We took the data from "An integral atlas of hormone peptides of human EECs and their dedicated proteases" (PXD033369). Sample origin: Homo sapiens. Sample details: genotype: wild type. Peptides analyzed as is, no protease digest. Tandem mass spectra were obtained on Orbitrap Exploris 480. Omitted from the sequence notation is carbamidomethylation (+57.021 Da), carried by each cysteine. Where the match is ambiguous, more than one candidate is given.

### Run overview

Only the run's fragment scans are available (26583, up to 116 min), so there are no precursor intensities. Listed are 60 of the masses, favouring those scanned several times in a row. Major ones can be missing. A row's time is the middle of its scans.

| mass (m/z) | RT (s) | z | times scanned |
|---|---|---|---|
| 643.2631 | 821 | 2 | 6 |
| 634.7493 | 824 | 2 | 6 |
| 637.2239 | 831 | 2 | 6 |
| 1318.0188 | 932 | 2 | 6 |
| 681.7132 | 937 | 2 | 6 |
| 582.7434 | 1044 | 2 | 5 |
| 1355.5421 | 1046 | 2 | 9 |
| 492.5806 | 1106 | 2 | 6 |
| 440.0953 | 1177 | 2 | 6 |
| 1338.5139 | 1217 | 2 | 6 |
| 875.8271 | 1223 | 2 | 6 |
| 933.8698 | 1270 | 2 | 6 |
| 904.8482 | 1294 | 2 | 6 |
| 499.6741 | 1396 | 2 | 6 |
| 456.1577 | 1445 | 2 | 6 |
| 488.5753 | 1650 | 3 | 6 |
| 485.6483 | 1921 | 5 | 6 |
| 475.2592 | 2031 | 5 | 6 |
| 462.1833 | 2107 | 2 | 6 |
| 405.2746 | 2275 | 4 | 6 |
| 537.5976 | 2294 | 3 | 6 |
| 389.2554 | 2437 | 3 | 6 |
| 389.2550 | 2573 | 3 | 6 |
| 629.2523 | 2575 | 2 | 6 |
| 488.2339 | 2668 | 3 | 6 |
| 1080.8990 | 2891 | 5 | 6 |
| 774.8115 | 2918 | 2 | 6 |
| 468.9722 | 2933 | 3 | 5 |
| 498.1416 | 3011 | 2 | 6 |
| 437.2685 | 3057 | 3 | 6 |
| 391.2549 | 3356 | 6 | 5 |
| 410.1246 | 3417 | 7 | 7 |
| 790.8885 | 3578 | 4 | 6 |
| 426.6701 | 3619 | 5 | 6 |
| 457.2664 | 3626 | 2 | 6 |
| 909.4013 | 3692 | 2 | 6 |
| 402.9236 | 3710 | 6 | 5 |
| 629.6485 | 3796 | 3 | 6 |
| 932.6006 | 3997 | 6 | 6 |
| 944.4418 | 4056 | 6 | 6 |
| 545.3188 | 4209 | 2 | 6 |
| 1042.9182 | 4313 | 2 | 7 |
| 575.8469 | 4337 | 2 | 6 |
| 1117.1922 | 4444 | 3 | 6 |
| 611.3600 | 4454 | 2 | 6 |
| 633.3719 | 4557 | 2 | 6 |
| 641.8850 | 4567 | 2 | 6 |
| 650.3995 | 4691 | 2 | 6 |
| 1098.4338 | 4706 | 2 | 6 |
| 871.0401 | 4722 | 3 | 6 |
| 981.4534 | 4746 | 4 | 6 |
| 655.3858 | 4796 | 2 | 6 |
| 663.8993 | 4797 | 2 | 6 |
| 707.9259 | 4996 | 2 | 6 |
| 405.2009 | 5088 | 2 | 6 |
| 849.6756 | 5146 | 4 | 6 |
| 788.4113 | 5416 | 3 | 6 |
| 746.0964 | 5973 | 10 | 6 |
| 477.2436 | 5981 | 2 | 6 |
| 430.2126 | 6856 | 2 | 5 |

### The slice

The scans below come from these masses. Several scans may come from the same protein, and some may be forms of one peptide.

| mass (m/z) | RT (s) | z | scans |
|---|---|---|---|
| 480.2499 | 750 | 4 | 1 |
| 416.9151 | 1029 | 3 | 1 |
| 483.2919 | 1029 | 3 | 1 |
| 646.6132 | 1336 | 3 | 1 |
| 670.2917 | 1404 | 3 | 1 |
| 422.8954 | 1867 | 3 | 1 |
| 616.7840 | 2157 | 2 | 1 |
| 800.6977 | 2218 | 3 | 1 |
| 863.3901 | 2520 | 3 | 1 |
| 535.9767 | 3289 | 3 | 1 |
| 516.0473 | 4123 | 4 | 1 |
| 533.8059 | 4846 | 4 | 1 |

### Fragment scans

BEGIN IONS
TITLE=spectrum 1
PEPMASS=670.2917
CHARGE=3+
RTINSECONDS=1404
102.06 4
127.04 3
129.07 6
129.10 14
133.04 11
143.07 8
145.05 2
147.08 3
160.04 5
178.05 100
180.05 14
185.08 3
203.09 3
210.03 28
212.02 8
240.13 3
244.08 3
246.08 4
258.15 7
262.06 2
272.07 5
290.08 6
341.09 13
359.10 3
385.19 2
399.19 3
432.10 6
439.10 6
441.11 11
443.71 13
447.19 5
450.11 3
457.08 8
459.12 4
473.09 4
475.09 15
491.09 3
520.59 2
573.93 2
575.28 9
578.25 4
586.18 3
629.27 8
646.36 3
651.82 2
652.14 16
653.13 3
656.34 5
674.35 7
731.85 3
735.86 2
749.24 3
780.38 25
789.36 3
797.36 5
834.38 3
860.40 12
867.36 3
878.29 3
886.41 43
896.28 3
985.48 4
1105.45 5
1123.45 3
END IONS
Possible sequences:
- ECCPGYEKVPGEKGCPAA (very likely)
Fragment annotation: 102.06 (a1), 133.04 (imm C(cam)), 240.13 (y3-H2O), 258.15 (y3), 272.07 (b2-H2O), 290.08 (b2), 432.10 (b3-H2O), 443.71 (y9^2+), 447.19 (int PGYE), 450.11 (b3), 520.59 (y15^3+), 573.93 (y16^3+), 575.28 (int PGYEK), 586.18 (b5-H2O), 629.27 (int PGEKGC), 674.35 (int PGYEKV), 731.85 (y14^2+), 749.24 (b6-H2O), 780.38 (y15^2+), 789.36 (y8), 860.40 (y16^2+), 867.36 (b15-H2O^2+), 878.29 (b7-H2O), 886.41 (y9), 896.28 (b7), 985.48 (y10), 1105.45 (b9-H2O), 1123.45 (b9)

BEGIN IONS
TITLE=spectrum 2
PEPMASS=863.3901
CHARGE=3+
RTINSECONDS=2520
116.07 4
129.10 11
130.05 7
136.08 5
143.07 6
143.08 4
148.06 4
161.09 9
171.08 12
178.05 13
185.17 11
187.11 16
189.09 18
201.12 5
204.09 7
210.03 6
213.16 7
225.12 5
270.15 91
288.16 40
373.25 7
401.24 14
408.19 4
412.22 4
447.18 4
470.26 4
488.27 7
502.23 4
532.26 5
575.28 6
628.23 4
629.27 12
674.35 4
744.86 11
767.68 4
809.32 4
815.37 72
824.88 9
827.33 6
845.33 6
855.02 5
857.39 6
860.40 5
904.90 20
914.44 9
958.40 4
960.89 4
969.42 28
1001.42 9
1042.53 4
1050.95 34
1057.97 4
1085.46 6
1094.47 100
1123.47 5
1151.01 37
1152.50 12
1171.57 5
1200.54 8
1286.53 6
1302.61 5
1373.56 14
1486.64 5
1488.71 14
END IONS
Possible sequences:
- STVISYECCPGYEKVPGEKGCPA (near certain)
Fragment annotation: 136.08 (imm Y), 161.09 (a2), 171.08 (b2-H2O), 185.17 (int VI-CO), 187.11 (y2), 189.09 (b2), 201.12 (int TV), 213.16 (int VI), 270.15 (b3-H2O), 288.16 (b3), 373.25 (a4), 401.24 (b4), 408.19 (y8^2+), 412.22 (int PGEK), 470.26 (b5-H2O), 488.27 (b5), 532.26 (y5), 575.28 (int PGYEK), 629.27 (int PGEKGC), 674.35 (int PGYEKV), 744.86 (y14^2+), 767.68 (y20^3+), 815.37 (y8), 824.88 (y15^2+), 857.39 (precursor-H2O^3+), 904.90 (y16^2+), 914.44 (y9), 969.42 (y17^2+), 1042.53 (y10), 1050.95 (y18^2+), 1085.46 (y19-H2O^2+), 1094.47 (y19^2+), 1151.01 (y20^2+), 1171.57 (y11), 1200.54 (y21^2+), 1488.71 (y14)

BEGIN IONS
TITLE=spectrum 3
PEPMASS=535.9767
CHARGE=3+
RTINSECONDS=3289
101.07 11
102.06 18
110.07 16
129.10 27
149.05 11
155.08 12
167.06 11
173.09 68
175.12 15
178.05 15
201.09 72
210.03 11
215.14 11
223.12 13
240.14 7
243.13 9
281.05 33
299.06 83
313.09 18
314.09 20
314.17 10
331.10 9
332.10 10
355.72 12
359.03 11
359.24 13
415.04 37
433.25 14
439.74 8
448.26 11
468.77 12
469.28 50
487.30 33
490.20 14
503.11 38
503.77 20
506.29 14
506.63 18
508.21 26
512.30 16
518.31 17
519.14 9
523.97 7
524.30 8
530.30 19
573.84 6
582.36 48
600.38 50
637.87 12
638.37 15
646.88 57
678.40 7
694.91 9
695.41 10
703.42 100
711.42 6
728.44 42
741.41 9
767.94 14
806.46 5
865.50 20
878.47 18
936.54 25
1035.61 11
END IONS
Possible sequences:
- AELEKVAHQLQALR (near certain)
Fragment annotation: 101.07 (imm Q), 102.06 (imm E), 110.07 (imm H), 173.09 (a2), 175.12 (y1), 201.09 (b2), 215.14 (int EL-CO), 243.13 (int EL), 314.17 (b3), 359.24 (y3), 433.25 (y7^2+), 439.74 (b8^2+), 468.77 (y8^2+), 469.28 (y12^3+), 487.30 (y4), 503.77 (b9^2+), 512.30 (y13^3+), 518.31 (y9^2+), 530.30 (precursor-NH3^3+), 573.84 (y10-NH3^2+), 582.36 (y10^2+), 600.38 (y5), 637.87 (y11-H2O^2+), 638.37 (y11-NH3^2+), 646.88 (y11^2+), 694.91 (y12-NH3^2+), 695.41 (y12-NH3^2+ isotope), 703.42 (y12^2+), 711.42 (y6-NH3), 728.44 (y6), 741.41 (b7), 767.94 (y13^2+), 865.50 (y7), 878.47 (b8), 936.54 (y8), 1035.61 (y9)

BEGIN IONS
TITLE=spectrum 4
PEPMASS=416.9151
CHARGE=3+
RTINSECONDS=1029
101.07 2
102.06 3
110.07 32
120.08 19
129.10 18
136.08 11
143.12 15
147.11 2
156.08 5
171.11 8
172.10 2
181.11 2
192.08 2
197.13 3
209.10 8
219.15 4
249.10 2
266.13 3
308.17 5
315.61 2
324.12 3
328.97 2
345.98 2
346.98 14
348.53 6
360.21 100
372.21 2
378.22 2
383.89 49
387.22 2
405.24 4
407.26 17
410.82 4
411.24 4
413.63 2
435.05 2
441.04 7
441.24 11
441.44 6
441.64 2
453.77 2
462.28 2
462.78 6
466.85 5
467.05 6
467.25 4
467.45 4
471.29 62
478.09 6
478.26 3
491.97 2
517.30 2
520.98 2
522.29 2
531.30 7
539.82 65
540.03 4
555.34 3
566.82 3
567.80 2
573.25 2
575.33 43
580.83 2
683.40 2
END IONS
Possible sequences:
- VAHQLQALRRG (very likely)
Fragment annotation: 101.07 (imm Q), 110.07 (imm H), 143.12 (a2), 171.11 (b2), 181.11 (int AH-CO), 209.10 (int AH), 266.13 (int HQ), 308.17 (b3), 360.21 (y9^3+), 383.89 (y10^3+), 407.26 (y7^2+), 411.24 (precursor-NH3^3+), 462.78 (y8-NH3^2+), 471.29 (y8^2+), 531.30 (b5-H2O), 539.82 (y9^2+), 555.34 (y5-NH3), 566.82 (y10-NH3^2+), 575.33 (y10^2+), 683.40 (y6-NH3)

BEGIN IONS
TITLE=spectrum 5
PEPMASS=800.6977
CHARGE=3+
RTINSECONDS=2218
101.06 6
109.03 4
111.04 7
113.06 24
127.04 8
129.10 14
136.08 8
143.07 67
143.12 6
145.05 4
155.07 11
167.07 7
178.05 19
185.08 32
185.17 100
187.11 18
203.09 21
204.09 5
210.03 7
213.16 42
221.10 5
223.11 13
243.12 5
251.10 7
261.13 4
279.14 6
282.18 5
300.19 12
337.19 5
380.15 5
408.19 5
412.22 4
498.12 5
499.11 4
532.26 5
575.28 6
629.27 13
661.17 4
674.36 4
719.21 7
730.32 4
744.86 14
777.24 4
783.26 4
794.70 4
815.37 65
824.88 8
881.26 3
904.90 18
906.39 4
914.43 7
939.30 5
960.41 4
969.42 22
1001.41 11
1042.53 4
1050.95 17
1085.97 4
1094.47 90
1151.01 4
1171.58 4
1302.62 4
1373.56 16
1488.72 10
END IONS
Relative to scan 2, the neutral mass is about 188.08 Da lighter. Recurring here: scan 2's y14, y14^2+, y15^2+, y16^2+, y17^2+, y18^2+, y19^2+ and y20^2+. Moved by the same mass: scan 2's b4 to 213.16 (b2 here), b5 to 300.19 (b3 here).
Possible sequences:
- VISYECCPGYEKVPGEKGCPA (near certain)
Fragment annotation: 136.08 (imm Y), 185.17 (a2), 187.11 (y2), 213.16 (b2), 223.11 (int SY-CO), 251.10 (int SY), 282.18 (b3-H2O), 300.19 (b3), 380.15 (int SYE), 408.19 (y8^2+), 412.22 (int PGEK), 532.26 (y5), 575.28 (int PGYEK), 629.27 (int PGEKGC), 674.36 (int PGYEKV), 744.86 (y14^2+), 794.70 (precursor-H2O^3+), 815.37 (y8), 824.88 (y15^2+), 904.90 (y16^2+), 960.41 (y17-H2O^2+), 969.42 (y17^2+), 1042.53 (y10), 1050.95 (y18^2+), 1094.47 (y19^2+), 1151.01 (y20^2+), 1171.58 (y11), 1488.72 (y14)

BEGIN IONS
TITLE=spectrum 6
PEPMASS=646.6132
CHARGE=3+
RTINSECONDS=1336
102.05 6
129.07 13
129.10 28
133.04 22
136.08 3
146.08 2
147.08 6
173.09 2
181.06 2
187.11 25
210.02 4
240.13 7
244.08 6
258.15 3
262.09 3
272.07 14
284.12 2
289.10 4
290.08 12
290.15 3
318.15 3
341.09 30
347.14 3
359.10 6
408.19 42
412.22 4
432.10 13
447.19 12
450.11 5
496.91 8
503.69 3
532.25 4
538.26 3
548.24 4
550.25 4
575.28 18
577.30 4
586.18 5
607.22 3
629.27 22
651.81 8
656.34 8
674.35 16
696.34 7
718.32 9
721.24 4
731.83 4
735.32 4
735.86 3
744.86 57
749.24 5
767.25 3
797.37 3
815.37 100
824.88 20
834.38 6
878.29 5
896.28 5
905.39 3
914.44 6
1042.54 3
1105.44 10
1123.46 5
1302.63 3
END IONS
Against scan 1, this peptide measures about 71.04 Da lighter. The peaks in common include that scan's b2, b3 and b9. Shifted by that mass, divided by the ion's charge: scan 1's y3 to 187.11 (y2 here), y8 to 718.32 (y7 here), y9 to 815.37 (y8 here), y9^2+ to 408.19 (y8^2+ here), y10 to 914.44 (y9 here).
Possible sequences:
- ECCPGYEKVPGEKGCPA (near certain)
Fragment annotation: 102.05 (a1), 133.04 (imm C(cam)), 136.08 (imm Y), 187.11 (y2), 240.13 (int EK-H2O), 258.15 (int EK), 262.09 (a2), 272.07 (b2-H2O), 284.12 (int PGE), 290.08 (b2), 318.15 (int PGY), 347.14 (y3), 408.19 (y8^2+), 412.22 (int PGEK), 432.10 (b3-H2O), 447.19 (int PGYE), 450.11 (b3), 496.91 (y14^3+), 503.69 (b8-H2O^2+), 550.25 (y15^3+), 575.28 (int PGYEK), 586.18 (b5-H2O), 629.27 (int PGEKGC), 674.35 (int PGYEKV), 696.34 (y13^2+), 718.32 (y7), 735.86 (y14-H2O^2+), 744.86 (y14^2+), 749.24 (b6-H2O), 767.25 (b6), 815.37 (y8), 824.88 (y15^2+), 878.29 (b7-H2O), 914.44 (y9), 1042.54 (y10), 1105.44 (b9-H2O), 1123.46 (b9)

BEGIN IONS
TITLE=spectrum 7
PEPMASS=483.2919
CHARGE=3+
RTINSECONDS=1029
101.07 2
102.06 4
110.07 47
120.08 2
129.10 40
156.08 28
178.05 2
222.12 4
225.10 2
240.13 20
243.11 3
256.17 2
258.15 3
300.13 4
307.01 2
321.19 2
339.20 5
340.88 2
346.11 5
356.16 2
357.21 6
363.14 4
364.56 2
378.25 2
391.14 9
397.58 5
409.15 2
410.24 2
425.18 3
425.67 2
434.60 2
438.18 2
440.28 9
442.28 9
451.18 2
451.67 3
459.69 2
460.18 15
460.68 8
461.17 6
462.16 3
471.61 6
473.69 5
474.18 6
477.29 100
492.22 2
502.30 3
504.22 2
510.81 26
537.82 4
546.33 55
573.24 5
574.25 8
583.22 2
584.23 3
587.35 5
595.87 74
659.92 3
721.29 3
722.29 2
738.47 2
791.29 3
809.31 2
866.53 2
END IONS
Possible sequences:
- EKVAHQLQALRR-(-0.98) (near certain)
Fragment annotation: 101.07 (imm Q), 102.06 (a1), 110.07 (imm H), 240.13 (b2-H2O), 258.15 (b2), 339.20 (b3-H2O), 357.21 (b3), 364.56 (y9^3+), 378.25 (y6^2+), 397.58 (y10^3+), 410.24 (b4-H2O), 440.28 (y11^3+), 442.28 (y7^2+), 477.29 (precursor-H2O^3+), 502.30 (y8-NH3^2+), 510.81 (y8^2+), 537.82 (y9-NH3^2+), 546.33 (y9^2+), 587.35 (y10-NH3^2+), 595.87 (y10^2+), 866.53 (y7-NH3)

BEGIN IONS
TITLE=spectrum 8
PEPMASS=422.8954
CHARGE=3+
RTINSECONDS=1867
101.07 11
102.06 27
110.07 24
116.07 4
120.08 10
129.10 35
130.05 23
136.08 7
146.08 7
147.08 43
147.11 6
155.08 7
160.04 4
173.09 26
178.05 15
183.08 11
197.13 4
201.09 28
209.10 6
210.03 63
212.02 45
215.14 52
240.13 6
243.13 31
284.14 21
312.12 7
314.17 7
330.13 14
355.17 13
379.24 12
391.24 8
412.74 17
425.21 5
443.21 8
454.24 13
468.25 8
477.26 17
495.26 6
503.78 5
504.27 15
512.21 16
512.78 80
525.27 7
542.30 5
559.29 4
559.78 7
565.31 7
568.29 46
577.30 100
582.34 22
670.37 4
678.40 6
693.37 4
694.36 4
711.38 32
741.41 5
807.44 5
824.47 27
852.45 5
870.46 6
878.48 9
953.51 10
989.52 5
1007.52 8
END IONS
Possible sequences:
- IEAELEKVAHQ (near certain)
Fragment annotation: 101.07 (imm Q), 102.06 (imm E), 110.07 (imm H), 130.05 (y1-NH3), 147.08 (y1), 173.09 (int EA-CO), 183.08 (int EA-H2O), 201.09 (int EA), 209.10 (int AH), 215.14 (a2), 243.13 (b2), 284.14 (y2), 312.12 (int EAE-H2O), 314.17 (b3), 330.13 (int EAE), 355.17 (y3), 412.74 (y7^2+), 425.21 (b4-H2O), 443.21 (b4), 454.24 (y4), 468.25 (y8-H2O^2+), 477.26 (y8^2+), 503.78 (y9-H2O^2+), 504.27 (y9-NH3^2+), 512.78 (y9^2+), 565.31 (y5-NH3), 568.29 (y10-H2O^2+), 577.30 (y10^2+), 582.34 (y5), 693.37 (y6-H2O), 694.36 (y6-NH3), 711.38 (y6), 807.44 (y7-NH3), 824.47 (y7), 953.51 (y8), 1007.52 (y9-NH3)

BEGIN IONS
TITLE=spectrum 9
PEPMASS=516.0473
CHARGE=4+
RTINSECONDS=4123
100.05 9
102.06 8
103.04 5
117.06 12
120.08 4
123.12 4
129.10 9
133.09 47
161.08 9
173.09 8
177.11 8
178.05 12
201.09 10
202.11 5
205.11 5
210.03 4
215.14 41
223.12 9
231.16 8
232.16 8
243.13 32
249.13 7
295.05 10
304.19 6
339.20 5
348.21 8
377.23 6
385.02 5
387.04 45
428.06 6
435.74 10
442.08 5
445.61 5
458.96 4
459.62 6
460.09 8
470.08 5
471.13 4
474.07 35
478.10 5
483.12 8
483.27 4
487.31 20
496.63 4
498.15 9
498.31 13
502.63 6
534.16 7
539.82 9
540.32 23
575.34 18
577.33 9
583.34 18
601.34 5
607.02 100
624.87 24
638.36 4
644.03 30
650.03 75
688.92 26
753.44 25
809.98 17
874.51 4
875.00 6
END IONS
Relative to scan 8, this peptide measures about 794.50 Da heavier. Shared peaks include that scan's b2. Moved by the same mass, divided by the ion's charge: scan 8's y7^2+ to 809.98 (y14^2+ here), y8^2+ to 874.51 (y15^2+ here).
Possible sequences:
- IEAELEKVAHQLQALRRG (near certain)
Fragment annotation: 102.06 (imm E), 173.09 (int EA-CO), 201.09 (int EA), 215.14 (a2), 243.13 (b2), 459.62 (y12^3+), 483.27 (b9-H2O^2+), 502.63 (y13^3+), 539.82 (y9^2+), 540.32 (y14^3+), 575.34 (y10^2+), 583.34 (y15^3+), 607.02 (y16^3+), 624.87 (y11^2+), 650.03 (y17^3+), 688.92 (y12^2+), 753.44 (y13^2+), 809.98 (y14^2+), 874.51 (y15^2+)

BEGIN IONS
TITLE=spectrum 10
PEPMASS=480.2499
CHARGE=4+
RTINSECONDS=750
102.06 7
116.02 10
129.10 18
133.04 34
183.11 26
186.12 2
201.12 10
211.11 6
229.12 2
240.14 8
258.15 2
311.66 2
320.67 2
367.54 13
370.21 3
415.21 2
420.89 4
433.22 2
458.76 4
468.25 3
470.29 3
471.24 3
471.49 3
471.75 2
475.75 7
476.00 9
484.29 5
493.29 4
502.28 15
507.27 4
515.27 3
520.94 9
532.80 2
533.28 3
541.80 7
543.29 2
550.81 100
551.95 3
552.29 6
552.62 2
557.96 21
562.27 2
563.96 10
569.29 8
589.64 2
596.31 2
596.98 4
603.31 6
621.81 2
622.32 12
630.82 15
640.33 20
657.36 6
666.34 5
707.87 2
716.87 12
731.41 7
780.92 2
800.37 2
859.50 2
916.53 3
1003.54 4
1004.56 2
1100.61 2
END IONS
Possible sequences:
- EVEKTACPSGKKAREID (near certain)
Fragment annotation: 102.06 (a1), 133.04 (imm C(cam)), 186.12 (int GK), 201.12 (a2), 211.11 (b2-H2O), 229.12 (b2), 240.14 (int EK-H2O), 258.15 (int EK), 320.67 (b6-H2O^2+), 367.54 (y10^3+), 370.21 (int PSGK), 420.89 (y11^3+), 458.76 (y8^2+), 468.25 (b4-H2O), 475.75 (precursor-H2O^4+), 476.00 (precursor-NH3^4+), 502.28 (y9^2+), 520.94 (y14^3+), 541.80 (y10-H2O^2+), 550.81 (y10^2+), 557.96 (b15^3+), 563.96 (y15^3+), 569.29 (b5-H2O), 596.98 (y16^3+), 603.31 (y5), 621.81 (y11-H2O^2+), 630.82 (y11^2+), 640.33 (b6-H2O), 666.34 (y12^2+), 707.87 (y13-H2O^2+), 716.87 (y13^2+), 731.41 (y6), 780.92 (y14^2+), 800.37 (b7-H2O), 859.50 (y7), 916.53 (y8), 1100.61 (y10)

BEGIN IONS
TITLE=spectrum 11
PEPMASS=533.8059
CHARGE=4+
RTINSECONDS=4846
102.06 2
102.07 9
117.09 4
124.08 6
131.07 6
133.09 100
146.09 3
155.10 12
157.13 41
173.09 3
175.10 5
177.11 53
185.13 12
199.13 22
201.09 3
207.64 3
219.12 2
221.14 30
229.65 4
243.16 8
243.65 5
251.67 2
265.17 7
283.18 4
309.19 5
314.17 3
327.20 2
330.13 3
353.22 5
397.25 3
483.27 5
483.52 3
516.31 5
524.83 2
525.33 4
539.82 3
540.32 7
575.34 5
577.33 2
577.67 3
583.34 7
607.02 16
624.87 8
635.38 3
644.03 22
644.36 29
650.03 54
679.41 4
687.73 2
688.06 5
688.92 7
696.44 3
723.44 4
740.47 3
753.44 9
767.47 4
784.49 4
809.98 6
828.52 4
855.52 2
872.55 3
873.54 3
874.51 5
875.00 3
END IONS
Compared with scan 9, this peptide measures about 71.03 Da heavier. Shared peaks include that scan's y12^2+, y13^2+, y14^2+, y14^3+, y15^2+, y15^3+, y16^3+ and y17^3+. Shifted by that mass: scan 9's b2 to 314.17 (b3 here).
Possible sequences:
- AIEAELEKVAHQLQALRRG (near certain)
Fragment annotation: 102.06 (imm E), 157.13 (a2), 185.13 (b2), 314.17 (b3), 330.13 (int EAE), 483.27 (b9-H2O^2+), 539.82 (y9^2+), 540.32 (y14^3+), 575.34 (y10^2+), 583.34 (y15^3+), 607.02 (y16^3+), 624.87 (y11^2+), 650.03 (y17^3+), 687.73 (y18^3+), 688.06 (y18^3+ isotope), 688.92 (y12^2+), 753.44 (y13^2+), 809.98 (y14^2+), 874.51 (y15^2+)

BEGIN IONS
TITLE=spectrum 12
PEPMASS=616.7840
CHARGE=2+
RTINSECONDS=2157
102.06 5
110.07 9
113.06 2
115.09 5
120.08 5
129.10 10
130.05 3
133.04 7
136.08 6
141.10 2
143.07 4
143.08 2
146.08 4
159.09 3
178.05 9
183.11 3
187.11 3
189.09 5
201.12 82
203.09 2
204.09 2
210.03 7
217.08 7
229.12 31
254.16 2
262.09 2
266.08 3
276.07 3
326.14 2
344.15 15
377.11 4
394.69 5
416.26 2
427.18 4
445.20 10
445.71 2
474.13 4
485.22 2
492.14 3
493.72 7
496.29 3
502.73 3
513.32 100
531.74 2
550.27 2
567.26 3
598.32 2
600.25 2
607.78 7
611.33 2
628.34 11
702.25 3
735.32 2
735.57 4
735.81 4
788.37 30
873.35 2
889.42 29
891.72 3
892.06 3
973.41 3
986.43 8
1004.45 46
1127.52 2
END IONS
Possible sequences:
- DLDTCDPRQL (near certain)
Fragment annotation: 133.04 (imm C(cam)), 189.09 (int DT-CO), 201.12 (a2), 217.08 (int DT), 229.12 (b2), 254.16 (int PR), 262.09 (int TC), 276.07 (int CD), 326.14 (b3-H2O), 344.15 (b3), 377.11 (int DTC), 394.69 (y6^2+), 416.26 (y3), 427.18 (b4-H2O), 445.20 (b4), 492.14 (int DTCD), 493.72 (y8-H2O^2+), 496.29 (y4-NH3), 502.73 (y8^2+), 513.32 (y4), 550.27 (y9-H2O^2+), 607.78 (precursor-H2O^2+), 628.34 (y5), 702.25 (b6-H2O), 788.37 (y6), 889.42 (y7), 973.41 (b8), 986.43 (y8-H2O), 1004.45 (y8)

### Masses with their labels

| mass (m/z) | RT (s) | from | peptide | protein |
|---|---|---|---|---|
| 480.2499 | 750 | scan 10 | EVEKTACPSGKKAREID | MSLN |
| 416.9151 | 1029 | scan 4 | VAHQLQALRRG | CHGA |
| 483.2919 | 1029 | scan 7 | EKVAHQLQALRR-(-0.98) | CHGA |
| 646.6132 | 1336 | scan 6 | ECCPGYEKVPGEKGCPA | TGFBI |
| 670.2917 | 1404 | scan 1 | ECCPGYEKVPGEKGCPAA | TGFBI |
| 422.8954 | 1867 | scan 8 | IEAELEKVAHQ | CHGA |
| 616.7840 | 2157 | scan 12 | DLDTCDPRQL | MSLN |
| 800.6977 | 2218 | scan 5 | VISYECCPGYEKVPGEKGCPA | TGFBI |
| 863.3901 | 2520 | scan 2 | STVISYECCPGYEKVPGEKGCPA | TGFBI |
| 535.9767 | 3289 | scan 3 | AELEKVAHQLQALR | CHGA |
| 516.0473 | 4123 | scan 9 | IEAELEKVAHQLQALRRG | CHGA |
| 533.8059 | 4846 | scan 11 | AIEAELEKVAHQLQALRRG | CHGA |

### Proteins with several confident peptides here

- Scans 1, 2, 5 and 6: 4 peptides of Transforming growth factor-beta-induced protein ig-h3 (TGFBI, Q15582). These scans cover residues 77-100 of its 683 residues.
- Scans 3, 4, 7, 8, 9 and 11: 6 peptides of Chromogranin-A (CHGA, P10645). These scans cover residues 439-457 of its 457 residues.
- Scans 10 and 12: 2 peptides of Mesothelin (MSLN, Q13421). These scans cover residues 296-312 and 472-481 of its 630 residues.